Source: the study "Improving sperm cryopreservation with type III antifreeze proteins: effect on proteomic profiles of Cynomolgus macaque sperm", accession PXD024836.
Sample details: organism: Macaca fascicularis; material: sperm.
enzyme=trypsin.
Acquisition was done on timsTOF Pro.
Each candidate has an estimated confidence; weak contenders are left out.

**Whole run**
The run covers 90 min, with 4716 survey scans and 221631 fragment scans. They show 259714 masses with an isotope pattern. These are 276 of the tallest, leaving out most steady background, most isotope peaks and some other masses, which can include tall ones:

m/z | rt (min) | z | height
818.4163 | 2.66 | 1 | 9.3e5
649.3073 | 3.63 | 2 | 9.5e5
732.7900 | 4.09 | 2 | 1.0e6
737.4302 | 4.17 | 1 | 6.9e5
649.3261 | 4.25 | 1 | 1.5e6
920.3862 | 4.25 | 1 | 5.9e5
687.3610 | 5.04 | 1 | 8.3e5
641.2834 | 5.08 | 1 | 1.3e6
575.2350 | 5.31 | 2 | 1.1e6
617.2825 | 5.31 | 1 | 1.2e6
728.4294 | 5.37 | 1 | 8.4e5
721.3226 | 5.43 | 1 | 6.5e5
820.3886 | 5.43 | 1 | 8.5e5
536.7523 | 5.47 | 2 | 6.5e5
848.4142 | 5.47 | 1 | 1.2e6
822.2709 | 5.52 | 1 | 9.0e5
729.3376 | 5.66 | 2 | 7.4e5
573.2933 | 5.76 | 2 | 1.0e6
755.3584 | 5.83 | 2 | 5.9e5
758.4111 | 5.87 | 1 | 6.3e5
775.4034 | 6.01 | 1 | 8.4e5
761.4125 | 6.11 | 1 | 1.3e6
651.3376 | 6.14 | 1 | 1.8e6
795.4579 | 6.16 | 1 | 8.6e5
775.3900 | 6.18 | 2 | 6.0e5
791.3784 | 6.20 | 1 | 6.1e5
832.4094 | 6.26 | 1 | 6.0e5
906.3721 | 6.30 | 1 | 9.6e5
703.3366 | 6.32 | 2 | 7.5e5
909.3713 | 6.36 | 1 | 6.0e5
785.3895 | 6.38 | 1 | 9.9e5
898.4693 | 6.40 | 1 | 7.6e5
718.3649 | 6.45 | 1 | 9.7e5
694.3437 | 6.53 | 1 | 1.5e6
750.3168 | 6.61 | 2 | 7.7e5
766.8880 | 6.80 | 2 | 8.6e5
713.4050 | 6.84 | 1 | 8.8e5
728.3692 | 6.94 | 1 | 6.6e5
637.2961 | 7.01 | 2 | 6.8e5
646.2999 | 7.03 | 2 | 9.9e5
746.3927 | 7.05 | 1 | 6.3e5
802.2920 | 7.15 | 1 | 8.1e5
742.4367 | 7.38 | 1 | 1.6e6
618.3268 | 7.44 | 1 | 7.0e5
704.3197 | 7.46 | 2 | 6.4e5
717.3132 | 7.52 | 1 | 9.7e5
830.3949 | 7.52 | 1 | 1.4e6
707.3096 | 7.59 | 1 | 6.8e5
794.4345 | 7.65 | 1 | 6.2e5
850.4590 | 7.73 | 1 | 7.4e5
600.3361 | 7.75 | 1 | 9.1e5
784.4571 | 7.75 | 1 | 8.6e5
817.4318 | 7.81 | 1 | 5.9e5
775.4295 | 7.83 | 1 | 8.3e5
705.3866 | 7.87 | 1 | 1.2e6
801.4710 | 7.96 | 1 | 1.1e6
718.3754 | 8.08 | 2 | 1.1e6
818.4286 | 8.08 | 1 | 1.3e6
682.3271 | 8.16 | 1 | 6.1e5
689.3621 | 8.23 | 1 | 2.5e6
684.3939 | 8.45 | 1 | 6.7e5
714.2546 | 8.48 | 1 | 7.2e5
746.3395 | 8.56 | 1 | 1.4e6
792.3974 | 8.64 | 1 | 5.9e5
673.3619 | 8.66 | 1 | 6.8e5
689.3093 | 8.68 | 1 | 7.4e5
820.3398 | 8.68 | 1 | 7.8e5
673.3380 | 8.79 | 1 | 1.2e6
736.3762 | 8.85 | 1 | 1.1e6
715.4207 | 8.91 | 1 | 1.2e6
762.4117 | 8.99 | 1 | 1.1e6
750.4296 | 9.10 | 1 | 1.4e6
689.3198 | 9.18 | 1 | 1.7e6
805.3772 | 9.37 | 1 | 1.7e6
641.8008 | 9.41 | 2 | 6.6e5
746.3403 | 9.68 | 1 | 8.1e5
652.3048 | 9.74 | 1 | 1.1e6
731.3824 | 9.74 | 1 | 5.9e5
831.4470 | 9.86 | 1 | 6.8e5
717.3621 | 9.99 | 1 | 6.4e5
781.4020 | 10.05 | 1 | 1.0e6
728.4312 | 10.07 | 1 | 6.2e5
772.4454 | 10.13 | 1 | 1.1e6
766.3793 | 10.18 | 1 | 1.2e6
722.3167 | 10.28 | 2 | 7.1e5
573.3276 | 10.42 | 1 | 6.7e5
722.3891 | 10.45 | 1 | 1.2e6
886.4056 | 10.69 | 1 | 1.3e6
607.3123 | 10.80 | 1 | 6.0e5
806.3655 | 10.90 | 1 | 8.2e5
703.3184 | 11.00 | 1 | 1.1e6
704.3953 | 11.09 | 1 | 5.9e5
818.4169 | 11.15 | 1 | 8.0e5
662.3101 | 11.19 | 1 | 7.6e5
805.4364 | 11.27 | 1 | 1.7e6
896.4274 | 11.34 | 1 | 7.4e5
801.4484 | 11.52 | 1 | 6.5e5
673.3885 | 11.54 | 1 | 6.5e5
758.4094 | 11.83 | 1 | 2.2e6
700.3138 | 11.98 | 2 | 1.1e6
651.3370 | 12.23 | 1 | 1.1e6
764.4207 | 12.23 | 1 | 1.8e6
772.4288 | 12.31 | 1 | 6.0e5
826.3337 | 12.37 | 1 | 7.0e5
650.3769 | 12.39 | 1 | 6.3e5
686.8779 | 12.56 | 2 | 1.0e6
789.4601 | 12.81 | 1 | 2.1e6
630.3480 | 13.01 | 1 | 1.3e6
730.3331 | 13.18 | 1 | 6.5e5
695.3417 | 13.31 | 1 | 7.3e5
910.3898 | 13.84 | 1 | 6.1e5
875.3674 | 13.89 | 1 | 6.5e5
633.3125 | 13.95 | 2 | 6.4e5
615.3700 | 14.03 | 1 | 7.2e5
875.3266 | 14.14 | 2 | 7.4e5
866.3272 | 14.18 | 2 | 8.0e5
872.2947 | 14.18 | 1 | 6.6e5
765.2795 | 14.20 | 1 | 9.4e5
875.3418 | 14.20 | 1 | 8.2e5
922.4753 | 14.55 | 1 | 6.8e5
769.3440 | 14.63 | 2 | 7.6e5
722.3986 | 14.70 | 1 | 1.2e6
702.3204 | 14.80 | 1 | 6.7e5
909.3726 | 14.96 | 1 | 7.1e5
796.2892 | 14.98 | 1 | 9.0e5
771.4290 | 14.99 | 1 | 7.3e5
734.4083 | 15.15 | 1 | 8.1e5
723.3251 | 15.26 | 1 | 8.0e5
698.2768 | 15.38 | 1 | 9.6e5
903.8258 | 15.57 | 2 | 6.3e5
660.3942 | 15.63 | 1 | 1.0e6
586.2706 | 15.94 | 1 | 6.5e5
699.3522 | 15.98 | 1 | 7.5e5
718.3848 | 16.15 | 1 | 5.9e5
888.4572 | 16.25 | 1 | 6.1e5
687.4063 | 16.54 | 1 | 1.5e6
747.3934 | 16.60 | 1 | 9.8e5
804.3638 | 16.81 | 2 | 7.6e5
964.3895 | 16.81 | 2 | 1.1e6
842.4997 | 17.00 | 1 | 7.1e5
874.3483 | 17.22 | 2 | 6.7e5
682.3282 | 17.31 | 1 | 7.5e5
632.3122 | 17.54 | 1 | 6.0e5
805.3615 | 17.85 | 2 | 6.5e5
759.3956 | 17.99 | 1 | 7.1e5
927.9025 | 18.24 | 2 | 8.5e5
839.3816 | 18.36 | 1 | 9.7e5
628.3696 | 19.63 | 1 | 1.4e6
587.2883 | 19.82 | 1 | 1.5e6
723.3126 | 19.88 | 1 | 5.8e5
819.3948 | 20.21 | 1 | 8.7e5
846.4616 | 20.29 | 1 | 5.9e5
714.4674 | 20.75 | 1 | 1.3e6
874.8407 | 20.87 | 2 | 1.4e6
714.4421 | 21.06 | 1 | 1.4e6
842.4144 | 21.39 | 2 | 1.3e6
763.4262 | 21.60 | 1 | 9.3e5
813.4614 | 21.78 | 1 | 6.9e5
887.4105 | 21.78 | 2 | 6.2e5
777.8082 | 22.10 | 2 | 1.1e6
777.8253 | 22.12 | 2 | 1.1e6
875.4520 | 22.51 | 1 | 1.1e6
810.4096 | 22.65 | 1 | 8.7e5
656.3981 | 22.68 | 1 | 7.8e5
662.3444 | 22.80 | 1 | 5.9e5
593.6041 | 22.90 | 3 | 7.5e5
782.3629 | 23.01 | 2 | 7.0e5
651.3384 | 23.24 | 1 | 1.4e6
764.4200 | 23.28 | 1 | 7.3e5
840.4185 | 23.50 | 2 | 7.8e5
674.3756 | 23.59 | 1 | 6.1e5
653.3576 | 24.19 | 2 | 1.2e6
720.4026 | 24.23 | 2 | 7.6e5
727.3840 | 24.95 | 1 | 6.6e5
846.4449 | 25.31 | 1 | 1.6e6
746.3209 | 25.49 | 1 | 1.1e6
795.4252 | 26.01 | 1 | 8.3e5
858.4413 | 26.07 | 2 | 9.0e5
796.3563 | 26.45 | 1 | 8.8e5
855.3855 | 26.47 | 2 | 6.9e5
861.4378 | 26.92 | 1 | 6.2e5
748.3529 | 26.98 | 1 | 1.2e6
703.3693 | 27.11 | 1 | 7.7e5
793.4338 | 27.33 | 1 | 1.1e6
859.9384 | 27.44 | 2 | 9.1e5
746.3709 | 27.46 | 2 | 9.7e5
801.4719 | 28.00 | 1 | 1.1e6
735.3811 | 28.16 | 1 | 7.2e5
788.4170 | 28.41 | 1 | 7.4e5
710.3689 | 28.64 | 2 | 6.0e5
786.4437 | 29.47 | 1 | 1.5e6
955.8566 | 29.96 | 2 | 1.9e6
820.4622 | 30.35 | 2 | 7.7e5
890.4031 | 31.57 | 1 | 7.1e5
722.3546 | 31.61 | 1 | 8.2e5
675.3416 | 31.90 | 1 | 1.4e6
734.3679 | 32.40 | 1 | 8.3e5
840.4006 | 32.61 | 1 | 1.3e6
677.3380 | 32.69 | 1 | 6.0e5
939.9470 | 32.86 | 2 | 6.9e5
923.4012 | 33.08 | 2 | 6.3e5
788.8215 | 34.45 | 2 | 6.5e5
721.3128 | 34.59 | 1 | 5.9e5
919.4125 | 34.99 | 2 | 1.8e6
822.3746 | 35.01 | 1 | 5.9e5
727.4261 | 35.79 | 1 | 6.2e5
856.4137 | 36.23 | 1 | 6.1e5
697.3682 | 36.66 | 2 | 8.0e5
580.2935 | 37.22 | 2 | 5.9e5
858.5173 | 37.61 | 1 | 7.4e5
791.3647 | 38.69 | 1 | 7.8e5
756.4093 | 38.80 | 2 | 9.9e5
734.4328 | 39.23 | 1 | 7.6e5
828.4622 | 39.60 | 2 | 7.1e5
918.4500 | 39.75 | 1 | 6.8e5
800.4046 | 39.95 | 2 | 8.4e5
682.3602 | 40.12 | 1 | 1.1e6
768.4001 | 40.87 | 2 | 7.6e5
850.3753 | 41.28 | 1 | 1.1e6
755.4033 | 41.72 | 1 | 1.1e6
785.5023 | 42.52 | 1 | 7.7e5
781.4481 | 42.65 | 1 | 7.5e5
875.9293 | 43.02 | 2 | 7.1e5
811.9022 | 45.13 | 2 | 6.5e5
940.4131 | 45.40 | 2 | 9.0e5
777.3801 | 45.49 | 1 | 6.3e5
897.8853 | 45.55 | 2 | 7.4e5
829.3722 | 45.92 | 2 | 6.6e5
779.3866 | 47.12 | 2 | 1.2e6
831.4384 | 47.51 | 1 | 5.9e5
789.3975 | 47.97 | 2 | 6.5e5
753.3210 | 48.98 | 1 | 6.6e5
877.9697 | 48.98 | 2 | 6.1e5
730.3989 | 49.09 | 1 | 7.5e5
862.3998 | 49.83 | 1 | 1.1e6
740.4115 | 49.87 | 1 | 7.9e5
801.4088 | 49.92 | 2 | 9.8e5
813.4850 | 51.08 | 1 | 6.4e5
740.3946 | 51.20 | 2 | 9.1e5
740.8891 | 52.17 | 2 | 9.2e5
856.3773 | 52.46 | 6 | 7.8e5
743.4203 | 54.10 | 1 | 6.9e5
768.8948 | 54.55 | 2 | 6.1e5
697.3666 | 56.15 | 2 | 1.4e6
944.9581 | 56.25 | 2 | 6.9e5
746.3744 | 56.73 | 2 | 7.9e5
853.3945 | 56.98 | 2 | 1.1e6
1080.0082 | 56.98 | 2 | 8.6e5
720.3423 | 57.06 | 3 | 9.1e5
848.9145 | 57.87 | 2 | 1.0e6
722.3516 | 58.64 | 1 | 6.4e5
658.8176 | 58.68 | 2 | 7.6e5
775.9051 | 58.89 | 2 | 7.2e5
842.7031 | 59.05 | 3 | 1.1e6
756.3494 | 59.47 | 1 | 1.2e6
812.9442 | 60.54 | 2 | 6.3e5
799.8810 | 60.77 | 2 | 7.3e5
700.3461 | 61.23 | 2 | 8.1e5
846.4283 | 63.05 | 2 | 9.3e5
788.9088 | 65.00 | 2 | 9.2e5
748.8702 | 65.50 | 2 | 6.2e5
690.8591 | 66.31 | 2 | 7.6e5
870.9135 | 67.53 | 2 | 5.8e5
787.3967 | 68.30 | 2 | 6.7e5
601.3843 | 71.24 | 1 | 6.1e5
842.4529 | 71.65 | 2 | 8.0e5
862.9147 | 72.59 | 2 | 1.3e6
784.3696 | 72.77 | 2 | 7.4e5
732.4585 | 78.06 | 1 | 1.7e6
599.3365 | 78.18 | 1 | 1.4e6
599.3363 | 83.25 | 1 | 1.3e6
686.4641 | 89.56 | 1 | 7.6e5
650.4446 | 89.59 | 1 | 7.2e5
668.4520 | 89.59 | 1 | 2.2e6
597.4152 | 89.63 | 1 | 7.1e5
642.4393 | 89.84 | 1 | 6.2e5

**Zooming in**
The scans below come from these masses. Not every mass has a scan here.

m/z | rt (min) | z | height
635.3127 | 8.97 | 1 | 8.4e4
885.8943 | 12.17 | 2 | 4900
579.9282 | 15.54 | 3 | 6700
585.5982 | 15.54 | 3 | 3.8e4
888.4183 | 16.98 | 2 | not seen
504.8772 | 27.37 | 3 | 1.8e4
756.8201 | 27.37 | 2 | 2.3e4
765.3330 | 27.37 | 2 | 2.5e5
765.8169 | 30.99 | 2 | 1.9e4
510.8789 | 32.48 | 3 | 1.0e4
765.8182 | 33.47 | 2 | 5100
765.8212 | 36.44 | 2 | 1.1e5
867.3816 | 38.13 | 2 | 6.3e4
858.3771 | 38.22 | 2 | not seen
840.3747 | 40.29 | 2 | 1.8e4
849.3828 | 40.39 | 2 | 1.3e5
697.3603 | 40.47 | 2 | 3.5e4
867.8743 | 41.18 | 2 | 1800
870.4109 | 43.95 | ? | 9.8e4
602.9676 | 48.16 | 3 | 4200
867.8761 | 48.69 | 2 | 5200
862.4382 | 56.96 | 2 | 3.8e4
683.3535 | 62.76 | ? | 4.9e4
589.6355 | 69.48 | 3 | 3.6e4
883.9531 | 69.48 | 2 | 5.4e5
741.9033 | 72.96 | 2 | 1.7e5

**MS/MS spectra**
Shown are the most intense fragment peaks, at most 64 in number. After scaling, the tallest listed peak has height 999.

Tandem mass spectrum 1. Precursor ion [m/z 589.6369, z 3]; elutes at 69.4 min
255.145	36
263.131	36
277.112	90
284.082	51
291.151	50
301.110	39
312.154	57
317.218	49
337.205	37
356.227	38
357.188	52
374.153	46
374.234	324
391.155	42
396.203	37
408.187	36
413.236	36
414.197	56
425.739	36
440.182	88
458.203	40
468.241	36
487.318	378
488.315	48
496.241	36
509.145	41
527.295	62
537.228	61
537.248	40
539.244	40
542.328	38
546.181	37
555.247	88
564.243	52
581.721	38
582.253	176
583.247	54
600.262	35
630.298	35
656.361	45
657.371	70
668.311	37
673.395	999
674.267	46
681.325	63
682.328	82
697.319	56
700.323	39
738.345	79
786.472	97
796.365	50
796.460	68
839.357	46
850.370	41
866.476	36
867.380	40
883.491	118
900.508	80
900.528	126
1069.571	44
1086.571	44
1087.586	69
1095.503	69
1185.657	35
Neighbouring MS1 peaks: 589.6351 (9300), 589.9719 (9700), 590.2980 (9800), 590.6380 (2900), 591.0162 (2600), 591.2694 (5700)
Fragment annotation: 673.395 is y6, 487.318 is y5, 374.234 is y4, 582.253 is b5, 900.528 is y8, 883.491 is y8-NH3, 786.472 is y7, 440.182 is int(FEY), 738.345 is b7, 681.325 is b6, 527.295 is int(NIWL), 414.197 is int(GENI), 357.188 is int(WLG), 564.243 is b5-H2O, 317.218 is y3, 656.361 is y6-NH3, 1069.571 is y10-NH3, 1086.571 is y10, 539.244 is int(FEYV), 867.380 is b8, 356.227 is y4-H2O, 337.205 is y6(2+), 1185.657 is y11
Rank 1: AAFEYVGENIWLGGIK
Estimated probability: 99%

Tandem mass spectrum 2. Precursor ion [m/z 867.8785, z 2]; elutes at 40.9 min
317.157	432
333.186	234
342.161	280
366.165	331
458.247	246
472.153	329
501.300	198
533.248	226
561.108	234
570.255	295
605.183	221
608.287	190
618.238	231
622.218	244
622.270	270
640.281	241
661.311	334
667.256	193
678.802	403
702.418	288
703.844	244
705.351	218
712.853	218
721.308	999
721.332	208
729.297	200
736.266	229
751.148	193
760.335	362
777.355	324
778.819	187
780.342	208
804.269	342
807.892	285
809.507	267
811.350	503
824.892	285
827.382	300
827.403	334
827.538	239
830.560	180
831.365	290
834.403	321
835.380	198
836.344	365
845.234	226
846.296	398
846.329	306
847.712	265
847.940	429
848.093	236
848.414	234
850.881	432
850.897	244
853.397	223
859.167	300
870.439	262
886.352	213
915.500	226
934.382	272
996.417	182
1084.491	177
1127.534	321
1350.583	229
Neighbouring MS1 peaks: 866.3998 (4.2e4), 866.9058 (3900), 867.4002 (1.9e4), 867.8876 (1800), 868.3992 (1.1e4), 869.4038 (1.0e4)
Fragment annotation: 678.802 is y12(2+), 760.335 is y13(2+), 834.403 is y7, 1127.534 is b10, 333.186 is y3, 736.266 is b7-H2O, 721.332 is y6, 996.417 is b9-H2O
Rank 1: NTYGTGC(+57.02)FLLC(+57.02)N(+0.98)TGR
Estimated probability: 35%

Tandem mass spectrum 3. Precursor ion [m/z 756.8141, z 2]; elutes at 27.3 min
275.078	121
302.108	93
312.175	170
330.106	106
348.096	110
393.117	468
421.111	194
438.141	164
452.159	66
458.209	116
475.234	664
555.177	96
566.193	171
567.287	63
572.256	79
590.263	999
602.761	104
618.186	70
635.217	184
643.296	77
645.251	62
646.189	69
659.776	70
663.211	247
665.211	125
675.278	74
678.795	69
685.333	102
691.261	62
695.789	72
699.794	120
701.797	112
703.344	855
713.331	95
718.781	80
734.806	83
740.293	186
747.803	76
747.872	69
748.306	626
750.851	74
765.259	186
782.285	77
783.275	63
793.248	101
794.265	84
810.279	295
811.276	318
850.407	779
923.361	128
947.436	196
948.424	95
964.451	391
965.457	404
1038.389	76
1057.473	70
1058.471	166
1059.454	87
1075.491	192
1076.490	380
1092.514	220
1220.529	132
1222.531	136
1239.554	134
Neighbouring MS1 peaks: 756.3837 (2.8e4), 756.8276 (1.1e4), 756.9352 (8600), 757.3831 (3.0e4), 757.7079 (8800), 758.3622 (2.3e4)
Fragment annotation: 590.263 is y4, 703.344 is y5, 850.407 is y6, 475.234 is y3, 748.306 is p-NH3(2+), 965.457 is y7 iso1, 964.451 is y7, 810.279 is b6, 663.211 is b5, 947.436 is y7-NH3, 421.111 is b3-NH3, 1075.491 is y8, 635.217 is a5, 312.175 is y2, 1058.471 is y8-NH3, 438.141 is b3, 1220.529 is y9-H2O, 923.361 is b7, 275.078 is b2, 699.794 is y10(2+), 458.209 is y3-NH3, 685.333 is y5-H2O, 793.248 is b6-NH3, 572.256 is y4-H2O, 782.285 is a6, 747.803 is p-H2O(2+), 1038.389 is b8, 1057.473 is y8-H2O, 646.189 is b5-NH3
Rank 1: NC(+57.02)YQ(-17.03)NFLDYHR
Estimated probability: 65%
Other contenders: NC(+57.02)YQN(-17.03)FLDYHR (10%)

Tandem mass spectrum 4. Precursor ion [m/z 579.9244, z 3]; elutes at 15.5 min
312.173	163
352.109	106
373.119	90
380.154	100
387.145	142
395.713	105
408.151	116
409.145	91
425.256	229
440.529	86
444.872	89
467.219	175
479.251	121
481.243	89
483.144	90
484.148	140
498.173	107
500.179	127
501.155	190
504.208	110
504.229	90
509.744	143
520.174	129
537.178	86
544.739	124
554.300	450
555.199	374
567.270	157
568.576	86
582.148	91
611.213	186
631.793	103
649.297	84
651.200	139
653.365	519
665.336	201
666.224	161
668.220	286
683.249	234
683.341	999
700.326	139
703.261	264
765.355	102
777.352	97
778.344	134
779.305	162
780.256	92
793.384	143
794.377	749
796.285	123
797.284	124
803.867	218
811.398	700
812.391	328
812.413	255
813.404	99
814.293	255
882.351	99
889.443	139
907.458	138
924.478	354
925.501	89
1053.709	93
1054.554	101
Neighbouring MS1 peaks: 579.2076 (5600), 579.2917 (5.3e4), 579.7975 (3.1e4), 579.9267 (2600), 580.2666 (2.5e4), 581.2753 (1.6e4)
Fragment annotation: 683.341 is y5, 794.377 is y6-NH3, 811.398 is y6, 554.300 is y4, 924.478 is y7, 668.220 is b6-H2O, 814.293 is b7, 425.256 is y3, 803.867 is y13(2+), 501.155 is b4, 312.173 is y2, 793.384 is y6-H2O, 387.145 is int(EEQ), 907.458 is y7-NH3, 797.284 is b7-H2O iso1, 796.285 is b7-H2O, 483.144 is b4-H2O
Rank 1: MQ(-17.03)EEQGQLQEELHR
Estimated probability: 40%
Other contenders: MQEEQGQ(-17.03)LQEELHR (20%); MQEEQ(-17.03)GQLQEELHR (10%)

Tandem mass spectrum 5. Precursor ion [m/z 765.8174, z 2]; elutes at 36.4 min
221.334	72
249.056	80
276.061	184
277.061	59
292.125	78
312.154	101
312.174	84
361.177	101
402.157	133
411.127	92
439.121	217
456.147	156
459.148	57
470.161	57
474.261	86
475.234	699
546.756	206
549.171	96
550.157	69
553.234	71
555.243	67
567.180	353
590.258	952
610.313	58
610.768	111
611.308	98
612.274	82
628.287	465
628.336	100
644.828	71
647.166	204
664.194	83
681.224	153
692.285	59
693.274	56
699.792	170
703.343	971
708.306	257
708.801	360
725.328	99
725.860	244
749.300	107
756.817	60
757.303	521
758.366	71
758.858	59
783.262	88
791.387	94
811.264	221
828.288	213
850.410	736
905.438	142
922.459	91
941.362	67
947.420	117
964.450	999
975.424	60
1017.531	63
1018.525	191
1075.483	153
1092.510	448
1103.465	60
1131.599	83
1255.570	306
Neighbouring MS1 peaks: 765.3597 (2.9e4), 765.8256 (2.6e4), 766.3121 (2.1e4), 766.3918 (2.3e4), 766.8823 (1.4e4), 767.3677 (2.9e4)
Fragment annotation: 964.450 is y7, 703.343 is y5, 590.258 is y4, 850.410 is y6, 475.234 is y3, 757.303 is p-NH3(2+), 628.287 is y9(2+), 1092.510 is y8, 708.801 is y10(2+) iso1, 567.180 is b4, 1255.570 is y9, 708.306 is y10(2+), 811.264 is b6-NH3, 439.121 is b3, 828.288 is b6, 546.756 is y8(2+), 276.061 is b2, 699.792 is y10-NH3(2+), 1075.483 is y8-NH3, 681.224 is b5, 947.420 is y7-NH3, 549.171 is b4-H2O, 411.127 is a3, 312.174 is y2, 664.194 is b5-NH3, 292.125 is int(YQ), 553.234 is int(YQNF), 550.157 is b4-NH3, 941.362 is b7, 756.817 is p-H2O(2+)
Rank 1: N(+0.98)C(+57.02)YQNFLDYHR
Estimated probability: 99%

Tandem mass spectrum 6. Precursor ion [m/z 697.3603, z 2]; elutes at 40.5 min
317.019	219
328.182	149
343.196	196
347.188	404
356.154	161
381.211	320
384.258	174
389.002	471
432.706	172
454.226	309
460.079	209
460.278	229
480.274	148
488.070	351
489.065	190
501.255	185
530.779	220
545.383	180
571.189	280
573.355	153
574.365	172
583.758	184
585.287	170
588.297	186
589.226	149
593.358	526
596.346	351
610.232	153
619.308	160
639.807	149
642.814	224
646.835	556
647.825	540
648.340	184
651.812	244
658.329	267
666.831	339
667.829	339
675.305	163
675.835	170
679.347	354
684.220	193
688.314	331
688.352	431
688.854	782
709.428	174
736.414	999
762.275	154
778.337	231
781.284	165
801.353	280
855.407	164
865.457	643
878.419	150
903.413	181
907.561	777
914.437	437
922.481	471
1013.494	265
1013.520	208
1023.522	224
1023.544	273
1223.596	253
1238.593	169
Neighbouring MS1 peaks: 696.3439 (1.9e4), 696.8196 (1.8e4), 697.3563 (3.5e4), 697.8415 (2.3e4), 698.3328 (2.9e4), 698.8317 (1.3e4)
Fragment annotation: 688.854 is p-NH3(2+), 646.835 is y12(2+), 593.358 is y5, 922.481 is y8, 914.437 is b9, 688.352 is p-H2O(2+), 381.211 is y3, 454.226 is b5-H2O, 801.353 is b8, 1023.544 is y9, 1013.520 is b10, 588.297 is y11-H2O(2+), 328.182 is int(VDI), 480.274 is y4
Rank 1: TVT(-18.01)STDVDIVFSK
Estimated probability: 20%
Other contenders: TVTS(-18.01)TDVDIVFSK (10%); T(-18.01)VTSTDVDIVFSK (10%)

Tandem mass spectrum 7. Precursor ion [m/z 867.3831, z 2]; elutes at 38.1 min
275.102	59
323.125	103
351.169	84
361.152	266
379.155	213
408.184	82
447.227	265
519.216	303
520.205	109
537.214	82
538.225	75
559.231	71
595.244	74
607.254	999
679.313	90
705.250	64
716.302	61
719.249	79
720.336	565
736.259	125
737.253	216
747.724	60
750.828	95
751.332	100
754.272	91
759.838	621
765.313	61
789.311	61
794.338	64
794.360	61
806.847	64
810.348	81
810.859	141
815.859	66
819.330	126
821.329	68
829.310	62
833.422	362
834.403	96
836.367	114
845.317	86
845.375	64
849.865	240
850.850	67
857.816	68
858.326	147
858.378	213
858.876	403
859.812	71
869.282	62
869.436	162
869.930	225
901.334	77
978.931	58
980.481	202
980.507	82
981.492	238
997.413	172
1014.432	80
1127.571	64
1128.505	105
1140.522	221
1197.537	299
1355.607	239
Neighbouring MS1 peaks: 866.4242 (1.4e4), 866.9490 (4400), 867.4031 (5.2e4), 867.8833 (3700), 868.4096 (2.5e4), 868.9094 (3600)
Fragment annotation: 607.254 is y5, 759.838 is y13(2+), 720.336 is y6, 858.876 is p-NH3(2+), 833.422 is y7, 519.216 is b5-H2O, 1197.537 is y10, 361.152 is b3-H2O, 447.227 is y4, 1355.607 is y12, 1140.522 is y9, 737.253 is b7-NH3, 379.155 is b3, 858.378 is p-H2O(2+), 997.413 is b9-NH3, 736.259 is b7-H2O, 520.205 is b5-NH3, 751.332 is y13-NH3(2+), 750.828 is y13-H2O(2+), 754.272 is b7, 351.169 is a3, 980.507 is y8, 537.214 is b5, 810.348 is y14(2+), 1014.432 is b9, 901.334 is b8
Rank 1: NTYGTGC(+57.02)FLLC(+57.02)NTGR
Estimated probability: 99%

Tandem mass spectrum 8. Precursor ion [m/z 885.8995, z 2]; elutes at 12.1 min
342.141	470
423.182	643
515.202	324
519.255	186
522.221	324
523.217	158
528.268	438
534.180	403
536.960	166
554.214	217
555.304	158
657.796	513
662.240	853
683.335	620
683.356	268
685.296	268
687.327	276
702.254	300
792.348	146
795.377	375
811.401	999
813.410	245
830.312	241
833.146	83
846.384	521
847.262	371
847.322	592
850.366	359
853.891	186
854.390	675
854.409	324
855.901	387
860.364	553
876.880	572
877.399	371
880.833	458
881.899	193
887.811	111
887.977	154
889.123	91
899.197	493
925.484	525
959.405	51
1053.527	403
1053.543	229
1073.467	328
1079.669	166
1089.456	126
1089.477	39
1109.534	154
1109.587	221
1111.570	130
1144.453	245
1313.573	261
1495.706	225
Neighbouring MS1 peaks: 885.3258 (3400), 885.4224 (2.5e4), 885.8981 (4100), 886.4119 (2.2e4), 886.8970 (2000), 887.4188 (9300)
Fragment annotation: 811.401 is y6, 662.240 is b5, 847.322 is b7, 534.180 is b4, 877.399 is p-NH3(2+), 1495.706 is y12
Rank 1: M(+15.99)QEEQGQLQEELHR
Estimated probability: 90%

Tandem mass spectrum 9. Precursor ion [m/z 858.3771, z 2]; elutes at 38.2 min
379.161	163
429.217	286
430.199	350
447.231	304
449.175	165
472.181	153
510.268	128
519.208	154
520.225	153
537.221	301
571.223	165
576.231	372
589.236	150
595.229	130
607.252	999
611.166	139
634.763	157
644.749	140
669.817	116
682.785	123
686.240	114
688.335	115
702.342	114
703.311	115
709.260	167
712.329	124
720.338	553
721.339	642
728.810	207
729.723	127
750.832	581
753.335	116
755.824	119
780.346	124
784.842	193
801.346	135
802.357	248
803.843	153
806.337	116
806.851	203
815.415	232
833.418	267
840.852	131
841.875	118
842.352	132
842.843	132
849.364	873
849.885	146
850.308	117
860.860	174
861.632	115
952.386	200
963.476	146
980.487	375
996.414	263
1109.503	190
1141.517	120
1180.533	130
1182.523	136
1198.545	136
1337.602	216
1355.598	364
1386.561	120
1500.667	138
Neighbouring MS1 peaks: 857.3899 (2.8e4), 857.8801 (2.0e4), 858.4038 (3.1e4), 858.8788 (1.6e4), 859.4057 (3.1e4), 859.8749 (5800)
Relative to scan 7, this peptide measures about 18.01 Da lighter. The peaks in common include scan 7's b3, y4, y5, y6, y7 and y8. Shifted by that mass, divided by the ion's charge: that scan's b5 to 519.208, b9 to 996.414, y12 to 1337.602, y13(2+) to 750.832, y14(2+) to 801.346.
Fragment annotation: 607.252 is y5, 849.364 is p-H2O(2+), 750.832 is y13(2+), 720.338 is y6, 980.487 is y8, 576.231 is b6, 430.199 is y4-NH3, 447.231 is y4, 429.217 is y4-H2O, 833.418 is y7, 996.414 is b9, 815.415 is y7-H2O, 1337.602 is y12, 1109.503 is b10, 379.161 is b3, 519.208 is b5, 589.236 is y5-H2O, 849.885 is p-NH3(2+), 963.476 is y8-NH3, 1500.667 is y13, 801.346 is y14(2+), 1180.533 is y10-NH3, 703.311 is y6-NH3, 702.342 is y6-H2O
Rank 1: NTYGT(-18.01)GC(+57.02)FLLC(+57.02)NTGR
Estimated probability: 65%
Other contenders: NT(-18.01)YGTGC(+57.02)FLLC(+57.02)NTGR (10%)

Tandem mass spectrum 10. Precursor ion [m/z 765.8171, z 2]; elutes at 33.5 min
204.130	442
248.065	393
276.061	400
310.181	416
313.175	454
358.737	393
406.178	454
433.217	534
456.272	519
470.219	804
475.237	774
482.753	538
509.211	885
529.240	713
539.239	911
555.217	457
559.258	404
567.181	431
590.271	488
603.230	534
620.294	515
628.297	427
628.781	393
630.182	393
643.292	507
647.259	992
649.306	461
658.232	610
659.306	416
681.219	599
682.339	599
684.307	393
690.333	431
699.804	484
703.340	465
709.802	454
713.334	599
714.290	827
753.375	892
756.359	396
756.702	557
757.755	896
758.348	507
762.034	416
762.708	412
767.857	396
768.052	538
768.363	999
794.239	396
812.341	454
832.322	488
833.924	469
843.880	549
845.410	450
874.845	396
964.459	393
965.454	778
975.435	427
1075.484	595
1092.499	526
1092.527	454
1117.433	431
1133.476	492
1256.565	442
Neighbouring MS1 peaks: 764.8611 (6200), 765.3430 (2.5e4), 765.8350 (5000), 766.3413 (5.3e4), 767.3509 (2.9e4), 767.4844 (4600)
Same precursor as scan 5, but 3 min earlier. The peaks in common include scan 5's b4, b5, y3, y4, y5, y7, y8 and y9(2+).
Fragment annotation: 475.237 is y3, 681.219 is b5, 1075.484 is y8-NH3, 590.271 is y4, 699.804 is y10-NH3(2+), 703.340 is y5, 1092.527 is y8, 567.181 is b4, 628.297 is y9(2+), 276.061 is b2, 248.065 is a2, 964.459 is y7
Rank 1: N(+0.98)C(+57.02)YQNFLDYHR
Estimated probability: 55%

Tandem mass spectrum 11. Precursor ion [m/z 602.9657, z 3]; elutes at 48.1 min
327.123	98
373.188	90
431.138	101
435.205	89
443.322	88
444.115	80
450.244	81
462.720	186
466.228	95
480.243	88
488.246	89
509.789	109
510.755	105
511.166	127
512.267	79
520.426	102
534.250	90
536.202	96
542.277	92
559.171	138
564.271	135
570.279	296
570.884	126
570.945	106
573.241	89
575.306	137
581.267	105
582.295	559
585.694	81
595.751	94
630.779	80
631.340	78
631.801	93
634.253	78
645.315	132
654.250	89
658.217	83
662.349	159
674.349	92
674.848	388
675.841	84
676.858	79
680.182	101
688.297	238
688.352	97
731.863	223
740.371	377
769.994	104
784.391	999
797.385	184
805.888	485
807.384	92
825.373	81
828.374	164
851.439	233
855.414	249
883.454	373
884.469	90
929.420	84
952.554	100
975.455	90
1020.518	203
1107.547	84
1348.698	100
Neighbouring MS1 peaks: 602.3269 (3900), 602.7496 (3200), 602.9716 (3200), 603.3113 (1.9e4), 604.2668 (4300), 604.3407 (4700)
Fragment annotation: 784.391 is y6, 582.295 is y4, 805.888 is y13(2+), 674.848 is y11(2+), 740.371 is y12(2+), 883.454 is y7, 731.863 is y12-NH3(2+), 1020.518 is y8, 462.720 is b8(2+), 797.385 is y13-NH3(2+), 510.755 is y8(2+), 1348.698 is y11, 1107.547 is b10-NH3, 512.267 is b9(2+), 631.340 is y10(2+)
Rank 1: VPMMSLQHVTTPYFR
Estimated probability: 99%

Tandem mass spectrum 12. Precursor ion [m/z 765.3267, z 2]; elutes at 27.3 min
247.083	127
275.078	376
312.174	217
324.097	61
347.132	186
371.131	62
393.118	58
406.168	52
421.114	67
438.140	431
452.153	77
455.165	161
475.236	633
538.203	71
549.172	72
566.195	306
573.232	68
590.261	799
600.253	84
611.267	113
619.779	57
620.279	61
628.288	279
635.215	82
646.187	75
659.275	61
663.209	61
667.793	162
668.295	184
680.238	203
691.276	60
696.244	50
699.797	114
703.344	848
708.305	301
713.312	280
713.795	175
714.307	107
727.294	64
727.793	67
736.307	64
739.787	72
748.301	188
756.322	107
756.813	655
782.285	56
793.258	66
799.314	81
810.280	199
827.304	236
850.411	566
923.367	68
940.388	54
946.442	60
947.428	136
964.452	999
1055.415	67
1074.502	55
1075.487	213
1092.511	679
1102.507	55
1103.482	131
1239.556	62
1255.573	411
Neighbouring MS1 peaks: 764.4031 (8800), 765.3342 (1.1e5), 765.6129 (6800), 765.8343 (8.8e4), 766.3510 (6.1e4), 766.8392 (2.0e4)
Against scan 5, this peptide measures about 0.98 Da lighter. Recurring here: scan 5's y4, y5, y6, y7, y8, y9, y9(2+) and y10(2+). Shifted by that mass: that scan's b2 to 275.078, b3 to 438.140, b4 to 566.195, b5 to 680.238, b6 to 827.304.
Fragment annotation: 964.452 is y7, 703.344 is y5, 590.261 is y4, 1092.511 is y8, 756.813 is p-NH3(2+), 475.236 is y3, 850.411 is y6, 438.140 is b3, 1255.573 is y9, 275.078 is b2, 566.195 is b4, 708.305 is y10(2+), 628.288 is y9(2+), 827.304 is b6, 312.174 is y2, 1075.487 is y8-NH3, 680.238 is b5, 810.280 is b6-NH3, 947.428 is y7-NH3, 247.083 is a2, 699.797 is y10-NH3(2+), 756.322 is p-H2O(2+), 799.314 is a6, 452.153 is int(C(+57.02)YQ), 549.172 is b4-NH3, 538.203 is a4, 573.232 is y4-NH3, 923.367 is b7-NH3, 1055.415 is b8, 421.114 is b3-NH3, 620.279 is y9-NH3(2+) iso1, 324.097 is int(C(+57.02)Y), 663.209 is b5-NH3, 946.442 is y7-H2O, 619.779 is y9-NH3(2+), 1074.502 is y8-H2O, 940.388 is b7, 406.168 is int(YQN)
Rank 1: NC(+57.02)YQNFLDYHR
Estimated probability: 99%

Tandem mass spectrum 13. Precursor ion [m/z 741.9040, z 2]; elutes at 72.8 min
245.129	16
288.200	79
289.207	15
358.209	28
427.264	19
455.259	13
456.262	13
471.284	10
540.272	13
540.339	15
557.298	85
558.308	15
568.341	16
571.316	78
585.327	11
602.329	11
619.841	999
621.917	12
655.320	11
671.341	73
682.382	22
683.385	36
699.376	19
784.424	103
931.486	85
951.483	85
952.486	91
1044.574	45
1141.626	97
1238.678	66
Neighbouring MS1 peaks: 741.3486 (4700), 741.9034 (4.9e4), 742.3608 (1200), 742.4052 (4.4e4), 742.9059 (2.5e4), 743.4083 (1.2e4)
Fragment annotation: 619.841 is y11(2+), 784.424 is y7, 1141.626 is y10, 557.298 is y5, 931.486 is y8, 288.200 is y2, 571.316 is y10(2+), 671.341 is y6, 1238.678 is y11, 1044.574 is y9, 358.209 is int(PLF), 682.382 is int(PPLFLN), 699.376 is b6, 568.341 is int(PPLFL), 245.129 is b2, 540.272 is y5-NH3, 455.259 is int(PPLF)
Rank 1: MLPPLFLNPGDLR
Estimated probability: 99%

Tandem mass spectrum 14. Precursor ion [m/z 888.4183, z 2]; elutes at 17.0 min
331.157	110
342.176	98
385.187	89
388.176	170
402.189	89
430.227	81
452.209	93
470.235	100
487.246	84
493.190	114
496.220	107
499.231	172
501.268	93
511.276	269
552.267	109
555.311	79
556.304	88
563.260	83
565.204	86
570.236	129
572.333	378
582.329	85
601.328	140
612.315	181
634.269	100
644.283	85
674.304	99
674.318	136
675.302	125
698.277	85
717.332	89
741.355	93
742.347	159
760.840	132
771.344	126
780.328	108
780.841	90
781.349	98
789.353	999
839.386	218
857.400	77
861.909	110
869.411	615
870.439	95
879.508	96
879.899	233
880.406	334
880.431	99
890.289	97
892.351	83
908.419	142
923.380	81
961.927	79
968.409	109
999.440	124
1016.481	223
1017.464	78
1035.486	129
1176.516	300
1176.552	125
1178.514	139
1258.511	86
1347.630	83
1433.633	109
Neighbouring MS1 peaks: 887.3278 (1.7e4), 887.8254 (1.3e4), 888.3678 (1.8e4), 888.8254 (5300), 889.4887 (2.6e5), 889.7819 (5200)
Fragment annotation: 789.353 is y15(2+), 869.411 is y8, 880.406 is p-NH3(2+) iso1, 1176.516 is y10, 511.276 is y5, 879.899 is p-NH3(2+), 1016.481 is y9, 612.315 is y6, 742.347 is b8-H2O, 760.840 is y14(2+), 1035.486 is b10, 999.440 is y9-NH3, 331.157 is int(VGSS), 1433.633 is y13, 781.349 is y15-NH3(2+) iso1, 741.355 is y7, 780.841 is y15-NH3(2+), 717.332 is y13(2+), 565.204 is int(C(+57.02)FQE), 582.329 is b7-H2O, 487.246 is b6, 430.227 is b5, 1017.464 is b10-H2O
Rank 1: VVGSSGLC(+57.02)FQETHAGAR
Estimated probability: 99%

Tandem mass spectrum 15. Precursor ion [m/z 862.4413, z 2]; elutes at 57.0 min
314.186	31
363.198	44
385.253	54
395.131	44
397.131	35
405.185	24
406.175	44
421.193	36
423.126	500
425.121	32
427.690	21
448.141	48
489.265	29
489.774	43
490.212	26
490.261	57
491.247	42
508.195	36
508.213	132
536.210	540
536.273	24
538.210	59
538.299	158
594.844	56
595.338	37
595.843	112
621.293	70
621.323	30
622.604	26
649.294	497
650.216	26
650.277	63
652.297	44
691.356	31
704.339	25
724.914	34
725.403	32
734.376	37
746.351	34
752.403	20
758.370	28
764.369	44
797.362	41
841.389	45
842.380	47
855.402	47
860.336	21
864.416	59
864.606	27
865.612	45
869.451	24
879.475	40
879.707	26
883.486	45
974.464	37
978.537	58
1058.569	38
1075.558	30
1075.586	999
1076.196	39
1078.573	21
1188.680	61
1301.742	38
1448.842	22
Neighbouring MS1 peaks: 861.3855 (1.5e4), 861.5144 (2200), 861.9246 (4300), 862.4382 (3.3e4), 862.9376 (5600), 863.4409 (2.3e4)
Fragment annotation: 1075.586 is y9, 536.210 is b4, 423.126 is b3, 649.294 is b5, 538.299 is y9(2+), 1188.680 is y10, 978.537 is y8, 594.844 is y10(2+), 385.253 is y3, 395.131 is a3, 489.774 is y8(2+), 879.475 is y7, 1058.569 is y9-NH3, 1301.742 is y11, 734.376 is y6-NH3, 724.914 is y12(2+), 746.351 is b6, 489.265 is int(DFLI), 1448.842 is y12
Rank 1: C(+57.02)DFLIPVQTQHPIR
Estimated probability: 99%

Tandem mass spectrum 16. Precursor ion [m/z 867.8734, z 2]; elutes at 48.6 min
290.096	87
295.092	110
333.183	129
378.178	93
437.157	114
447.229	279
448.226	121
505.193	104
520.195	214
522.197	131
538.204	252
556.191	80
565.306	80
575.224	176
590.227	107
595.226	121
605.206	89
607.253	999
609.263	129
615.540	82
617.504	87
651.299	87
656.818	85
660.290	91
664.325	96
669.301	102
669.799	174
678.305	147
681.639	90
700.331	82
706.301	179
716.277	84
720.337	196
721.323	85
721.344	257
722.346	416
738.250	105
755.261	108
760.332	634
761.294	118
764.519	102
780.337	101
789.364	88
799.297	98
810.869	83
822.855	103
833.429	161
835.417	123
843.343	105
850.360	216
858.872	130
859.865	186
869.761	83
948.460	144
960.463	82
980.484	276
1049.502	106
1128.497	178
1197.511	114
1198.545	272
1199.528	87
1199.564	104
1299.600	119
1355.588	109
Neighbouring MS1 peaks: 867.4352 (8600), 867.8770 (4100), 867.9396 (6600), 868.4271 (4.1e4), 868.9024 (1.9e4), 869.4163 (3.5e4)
Relative to scan 7, the neutral mass is about 0.98 Da heavier. Shared peaks include that scan's y4, y5, y6, y7, y8 and y12. Shifted by that mass: scan 7's b5 to 538.204, b7 to 755.261.
Fragment annotation: 607.253 is y5, 447.229 is y4, 980.484 is y8, 538.204 is b5, 520.195 is b5-H2O, 720.337 is y6, 1128.497 is b10, 669.799 is y12-NH3(2+), 833.429 is y7, 678.305 is y12(2+), 858.872 is p-H2O(2+), 333.183 is y3, 595.226 is b6, 437.157 is b4, 1355.588 is y12, 755.261 is b7, 590.227 is y5-NH3, 738.250 is b7-NH3, 669.301 is y12-H2O(2+)
Rank 1: N(+0.98)TYGTGC(+57.02)FLLC(+57.02)NTGR
Estimated probability: 98%

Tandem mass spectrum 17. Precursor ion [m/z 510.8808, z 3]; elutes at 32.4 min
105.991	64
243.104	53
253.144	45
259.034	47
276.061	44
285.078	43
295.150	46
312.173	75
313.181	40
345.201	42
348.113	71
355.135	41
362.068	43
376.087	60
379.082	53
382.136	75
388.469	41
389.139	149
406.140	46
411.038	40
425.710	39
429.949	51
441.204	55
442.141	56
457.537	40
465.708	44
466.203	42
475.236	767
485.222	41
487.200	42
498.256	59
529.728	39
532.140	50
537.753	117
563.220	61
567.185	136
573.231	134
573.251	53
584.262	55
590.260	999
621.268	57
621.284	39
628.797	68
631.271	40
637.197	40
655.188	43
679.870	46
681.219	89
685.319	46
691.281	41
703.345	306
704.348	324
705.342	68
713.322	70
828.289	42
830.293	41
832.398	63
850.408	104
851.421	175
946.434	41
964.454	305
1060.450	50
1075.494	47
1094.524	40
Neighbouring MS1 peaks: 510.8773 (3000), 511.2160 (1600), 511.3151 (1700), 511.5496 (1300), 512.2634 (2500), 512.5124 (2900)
The same neutral mass as scan 5, in a different charge state, but 4 min earlier. The peaks in common include that scan's b5, b6, y2, y3, y4, y5, y6 and y7.
Fragment annotation: 590.260 is y4, 475.236 is y3, 703.345 is y5, 964.454 is y7, 567.185 is b4, 573.231 is y4-NH3, 537.753 is y8-H2O(2+), 850.408 is y6, 681.219 is b5, 312.173 is y2, 832.398 is y6-H2O, 243.104 is int(QN), 259.034 is b2-NH3, 1075.494 is y8-NH3, 295.150 is y2-NH3, 276.061 is b2, 828.289 is b6, 946.434 is y7-H2O, 425.710 is y6(2+)
Rank 1: N(+0.98)C(+57.02)YQNFLDYHR
Estimated probability: 99%

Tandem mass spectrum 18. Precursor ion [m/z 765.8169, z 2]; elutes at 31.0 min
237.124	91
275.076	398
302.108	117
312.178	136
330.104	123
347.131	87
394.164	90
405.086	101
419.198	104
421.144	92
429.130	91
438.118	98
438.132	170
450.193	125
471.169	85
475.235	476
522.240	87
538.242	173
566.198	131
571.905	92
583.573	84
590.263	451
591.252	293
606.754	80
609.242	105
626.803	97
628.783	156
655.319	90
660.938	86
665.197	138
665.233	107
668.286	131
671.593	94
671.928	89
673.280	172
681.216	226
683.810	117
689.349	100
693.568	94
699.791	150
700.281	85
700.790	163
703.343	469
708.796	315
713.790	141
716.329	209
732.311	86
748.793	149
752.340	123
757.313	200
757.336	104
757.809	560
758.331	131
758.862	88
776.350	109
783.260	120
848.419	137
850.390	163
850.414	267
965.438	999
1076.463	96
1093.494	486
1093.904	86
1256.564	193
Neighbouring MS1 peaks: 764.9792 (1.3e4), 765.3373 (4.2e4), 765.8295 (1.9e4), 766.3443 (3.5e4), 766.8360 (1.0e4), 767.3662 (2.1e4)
Same precursor as scan 5, but 5 min earlier. A modification may sit on another residue here, which would move the fragments between the two sites. The peaks in common include scan 5's b5, y2, y3, y4, y5 and y6.
Fragment annotation: 965.438 is y7, 1093.494 is y8, 475.235 is y3, 703.343 is y5, 590.263 is y4, 275.076 is b2, 708.796 is y10(2+), 850.414 is y6, 681.216 is b5, 757.313 is p-NH3(2+), 1256.564 is y9, 538.242 is y8-H2O(2+), 628.783 is y9(2+), 699.791 is y10-H2O(2+), 312.178 is y2, 566.198 is b4, 1076.463 is y8-NH3, 700.281 is y10-NH3(2+)
Rank 1: NC(+57.02)YQN(+0.98)FLDYHR
Estimated probability: 99%

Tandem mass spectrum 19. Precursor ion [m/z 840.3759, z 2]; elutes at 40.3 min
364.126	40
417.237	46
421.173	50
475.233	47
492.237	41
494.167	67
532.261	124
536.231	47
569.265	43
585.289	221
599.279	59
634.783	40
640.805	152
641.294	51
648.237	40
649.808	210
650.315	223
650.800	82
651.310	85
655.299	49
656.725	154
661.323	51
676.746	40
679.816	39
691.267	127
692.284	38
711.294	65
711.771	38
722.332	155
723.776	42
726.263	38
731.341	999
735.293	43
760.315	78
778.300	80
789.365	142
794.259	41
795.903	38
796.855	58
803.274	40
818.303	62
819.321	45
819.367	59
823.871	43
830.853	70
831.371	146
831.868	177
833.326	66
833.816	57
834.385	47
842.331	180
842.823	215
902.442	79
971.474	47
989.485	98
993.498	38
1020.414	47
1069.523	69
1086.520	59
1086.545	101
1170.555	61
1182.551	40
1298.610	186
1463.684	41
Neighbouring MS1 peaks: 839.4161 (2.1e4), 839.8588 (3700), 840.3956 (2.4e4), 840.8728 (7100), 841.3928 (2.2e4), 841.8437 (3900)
Fragment annotation: 731.341 is y12(2+), 650.315 is y11(2+) iso1, 585.289 is y10(2+), 649.808 is y11(2+), 1298.610 is y11, 831.868 is p-NH3(2+), 722.332 is y12-H2O(2+), 640.805 is y11-H2O(2+), 831.371 is p-H2O(2+), 789.365 is y6, 691.267 is b6, 532.261 is y4, 1086.545 is y9, 989.485 is y8, 778.300 is b7, 902.442 is y7, 1069.523 is y9-NH3, 796.855 is y13(2+), 641.294 is y11-NH3(2+), 1020.414 is b9, 971.474 is y8-H2O, 417.237 is y3, 364.126 is b3-H2O
Rank 1: SMYET(-18.01)PSLEQDLER
Estimated probability: 55%
Other contenders: SMYE(-18.01)TPSLEQDLER (35%)

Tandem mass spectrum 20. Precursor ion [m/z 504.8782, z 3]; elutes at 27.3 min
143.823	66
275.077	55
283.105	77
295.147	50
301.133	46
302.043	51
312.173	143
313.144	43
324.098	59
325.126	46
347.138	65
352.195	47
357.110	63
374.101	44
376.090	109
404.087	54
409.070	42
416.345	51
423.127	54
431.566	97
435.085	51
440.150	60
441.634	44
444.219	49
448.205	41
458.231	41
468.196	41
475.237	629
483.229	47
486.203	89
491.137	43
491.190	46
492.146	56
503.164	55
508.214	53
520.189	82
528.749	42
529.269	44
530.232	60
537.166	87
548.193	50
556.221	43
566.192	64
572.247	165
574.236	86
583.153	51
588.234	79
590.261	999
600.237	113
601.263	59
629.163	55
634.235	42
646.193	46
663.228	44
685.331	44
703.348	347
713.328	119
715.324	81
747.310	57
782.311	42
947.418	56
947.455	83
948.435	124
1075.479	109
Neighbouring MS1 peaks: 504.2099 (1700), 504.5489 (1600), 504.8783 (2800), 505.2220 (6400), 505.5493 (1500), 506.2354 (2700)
Compared with scan 12, this peptide measures about 17.03 Da lighter. Recurring here: scan 12's b2, b4, y2, y3, y4 and y5. Shifted by that mass: scan 12's b5 to 663.228, y7 to 947.418, y8 to 1075.479.
Fragment annotation: 590.261 is y4, 475.237 is y3, 703.348 is y5, 572.247 is y4-H2O, 312.173 is y2, 1075.479 is y8, 566.192 is b4, 324.098 is int(C(+57.02)Y), 947.418 is y7, 275.077 is b2, 548.193 is b4-H2O, 295.147 is y2-NH3, 646.193 is b5-NH3, 663.228 is b5, 685.331 is y5-H2O
Rank 1: NC(+57.02)YQN(-17.03)FLDYHR
Estimated probability: 60%
Other contenders: NC(+57.02)YQ(-17.03)NFLDYHR (10%)

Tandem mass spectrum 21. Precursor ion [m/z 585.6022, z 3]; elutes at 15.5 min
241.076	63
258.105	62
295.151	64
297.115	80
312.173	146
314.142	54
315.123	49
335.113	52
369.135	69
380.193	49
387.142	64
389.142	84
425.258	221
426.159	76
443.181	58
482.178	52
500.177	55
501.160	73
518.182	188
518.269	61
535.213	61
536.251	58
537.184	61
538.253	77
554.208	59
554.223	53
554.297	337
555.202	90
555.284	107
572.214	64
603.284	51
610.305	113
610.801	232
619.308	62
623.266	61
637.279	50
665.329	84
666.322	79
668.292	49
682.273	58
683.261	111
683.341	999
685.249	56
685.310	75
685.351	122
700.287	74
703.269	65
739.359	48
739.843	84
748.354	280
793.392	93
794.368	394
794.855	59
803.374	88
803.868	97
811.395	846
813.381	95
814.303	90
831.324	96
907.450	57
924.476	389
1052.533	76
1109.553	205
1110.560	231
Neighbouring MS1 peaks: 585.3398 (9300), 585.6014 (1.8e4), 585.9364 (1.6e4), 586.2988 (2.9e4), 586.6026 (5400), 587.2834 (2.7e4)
Against scan 8, this peptide measures about 16.00 Da lighter. Shared peaks include scan 8's y6. Shifted by that mass: that scan's b4 to 518.182, b7 to 831.324.
Fragment annotation: 683.341 is y5, 811.395 is y6, 794.368 is y6-NH3, 924.476 is y7, 554.297 is y4, 748.354 is y12(2+), 610.801 is y10-NH3(2+), 1110.560 is y9 iso1, 425.258 is y3, 1109.553 is y9, 518.182 is b4, 312.173 is y2, 610.305 is y10-H2O(2+), 555.284 is y9(2+), 803.868 is y13-NH3(2+), 831.324 is b7, 793.392 is y6-H2O, 814.303 is b7-NH3, 803.374 is y13-H2O(2+), 665.329 is y5-H2O, 389.142 is b3, 739.843 is y12-NH3(2+), 297.115 is int(EQG-H2O), 666.322 is y5-NH3, 1052.533 is y8, 501.160 is b4-NH3, 703.269 is b6, 295.151 is y2-NH3, 258.105 is int(QE), 619.308 is y10(2+), 518.269 is y8-NH3(2+), 443.181 is int(EQGQ), 907.450 is y7-NH3, 685.249 is b6-H2O, 500.177 is b4-H2O, 314.142 is int(QGQ), 315.123 is int(EQG), 739.359 is y12-H2O(2+)
Rank 1: MQEEQGQLQEELHR
Estimated probability: 99%

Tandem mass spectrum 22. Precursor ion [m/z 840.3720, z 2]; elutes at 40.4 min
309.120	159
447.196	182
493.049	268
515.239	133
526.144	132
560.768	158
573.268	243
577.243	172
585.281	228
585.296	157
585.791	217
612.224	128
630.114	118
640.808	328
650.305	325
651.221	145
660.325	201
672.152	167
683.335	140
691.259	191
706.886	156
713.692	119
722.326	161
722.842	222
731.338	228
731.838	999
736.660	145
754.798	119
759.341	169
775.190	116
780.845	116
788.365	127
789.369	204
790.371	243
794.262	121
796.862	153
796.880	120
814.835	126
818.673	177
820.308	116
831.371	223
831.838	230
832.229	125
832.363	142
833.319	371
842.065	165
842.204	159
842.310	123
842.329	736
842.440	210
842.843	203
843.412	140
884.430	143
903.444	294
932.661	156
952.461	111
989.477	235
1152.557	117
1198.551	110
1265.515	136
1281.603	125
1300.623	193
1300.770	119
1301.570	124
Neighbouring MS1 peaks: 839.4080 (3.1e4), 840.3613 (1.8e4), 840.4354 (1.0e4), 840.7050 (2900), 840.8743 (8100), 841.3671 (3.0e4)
Fragment annotation: 640.808 is y11-H2O(2+), 989.477 is y8, 731.338 is y12(2+), 831.371 is p-H2O(2+), 722.842 is y12-NH3(2+), 789.369 is y6, 660.325 is y5, 691.259 is b6, 722.326 is y12-H2O(2+), 585.296 is y10(2+), 796.862 is y13(2+), 884.430 is y7-H2O, 515.239 is y4-NH3, 1281.603 is y11-NH3, 1152.557 is y10-NH3
Rank 1: SMYET(-18.01)PSLEQDLER
Estimated probability: 20%
Other contenders: SMYETPS(-18.01)LEQDLER (10%)

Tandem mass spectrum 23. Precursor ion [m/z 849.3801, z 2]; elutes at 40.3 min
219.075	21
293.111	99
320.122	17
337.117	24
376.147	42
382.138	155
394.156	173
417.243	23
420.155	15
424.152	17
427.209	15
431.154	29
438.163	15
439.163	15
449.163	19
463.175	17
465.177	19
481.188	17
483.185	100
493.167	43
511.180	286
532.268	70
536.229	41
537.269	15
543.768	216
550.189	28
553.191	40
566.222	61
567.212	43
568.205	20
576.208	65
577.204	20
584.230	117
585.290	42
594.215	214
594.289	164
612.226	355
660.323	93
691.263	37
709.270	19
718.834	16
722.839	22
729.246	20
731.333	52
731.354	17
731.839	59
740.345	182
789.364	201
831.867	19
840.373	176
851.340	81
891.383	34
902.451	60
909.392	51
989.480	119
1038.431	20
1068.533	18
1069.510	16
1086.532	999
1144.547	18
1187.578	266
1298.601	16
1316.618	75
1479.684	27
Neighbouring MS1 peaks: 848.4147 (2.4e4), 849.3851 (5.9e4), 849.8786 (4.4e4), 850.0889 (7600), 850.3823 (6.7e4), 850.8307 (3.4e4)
Fragment annotation: 1086.532 is y9, 612.226 is b5, 511.180 is b4, 1187.578 is y10, 543.768 is y9(2+), 594.215 is b5-H2O, 789.364 is y6, 740.345 is y12(2+), 840.373 is p-H2O(2+), 394.156 is int(YET), 594.289 is y10(2+), 382.138 is b3, 989.480 is y8, 584.230 is a5, 483.185 is a4, 293.111 is int(YE), 660.323 is y5, 1316.618 is y11, 532.268 is y4, 902.451 is y7, 731.839 is y12-H2O(2+) iso1, 731.333 is y12-H2O(2+), 909.392 is b8, 493.167 is b4-H2O, 376.147 is int(YET-H2O), 585.290 is y10-H2O(2+), 691.263 is b6-H2O, 891.383 is b8-H2O, 1479.684 is y12, 417.243 is y3, 219.075 is b2, 1038.431 is b9, 424.152 is int(MYE), 1298.601 is y11-H2O, 1069.510 is y9-NH3
Rank 1: SMYETPSLEQDLER
Estimated probability: 99%

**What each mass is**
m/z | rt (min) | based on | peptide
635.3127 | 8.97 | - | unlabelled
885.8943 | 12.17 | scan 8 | M(+15.99)QEEQGQLQEELHR
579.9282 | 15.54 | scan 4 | MQ(-17.03)EEQGQLQEELHR (only a guess)
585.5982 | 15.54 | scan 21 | MQEEQGQLQEELHR
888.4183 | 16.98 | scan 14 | VVGSSGLC(+57.02)FQETHAGAR
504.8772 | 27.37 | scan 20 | NC(+57.02)YQN(-17.03)FLDYHR (uncertain)
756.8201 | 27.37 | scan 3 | NC(+57.02)YQ(-17.03)NFLDYHR (uncertain)
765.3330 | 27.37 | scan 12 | NC(+57.02)YQNFLDYHR
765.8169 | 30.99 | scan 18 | NC(+57.02)YQN(+0.98)FLDYHR
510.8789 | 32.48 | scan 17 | N(+0.98)C(+57.02)YQNFLDYHR
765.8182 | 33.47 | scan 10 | N(+0.98)C(+57.02)YQNFLDYHR (uncertain)
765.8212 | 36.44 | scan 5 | N(+0.98)C(+57.02)YQNFLDYHR
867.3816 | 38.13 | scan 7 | NTYGTGC(+57.02)FLLC(+57.02)NTGR
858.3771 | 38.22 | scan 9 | NTYGT(-18.01)GC(+57.02)FLLC(+57.02)NTGR (uncertain)
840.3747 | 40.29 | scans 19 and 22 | SMYET(-18.01)PSLEQDLER (site uncertain)
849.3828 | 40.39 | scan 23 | SMYETPSLEQDLER
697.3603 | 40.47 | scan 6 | TVT(-18.01)STDVDIVFSK (only a guess)
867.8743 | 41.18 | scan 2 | NTYGTGC(+57.02)FLLC(+57.02)N(+0.98)TGR (only a guess)
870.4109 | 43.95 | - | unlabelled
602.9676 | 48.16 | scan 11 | VPMMSLQHVTTPYFR
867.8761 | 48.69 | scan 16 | N(+0.98)TYGTGC(+57.02)FLLC(+57.02)NTGR
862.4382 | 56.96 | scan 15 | C(+57.02)DFLIPVQTQHPIR
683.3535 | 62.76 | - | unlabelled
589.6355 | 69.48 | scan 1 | AAFEYVGENIWLGGIK
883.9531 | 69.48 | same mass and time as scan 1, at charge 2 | AAFEYVGENIWLGGIK
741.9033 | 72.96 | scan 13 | MLPPLFLNPGDLR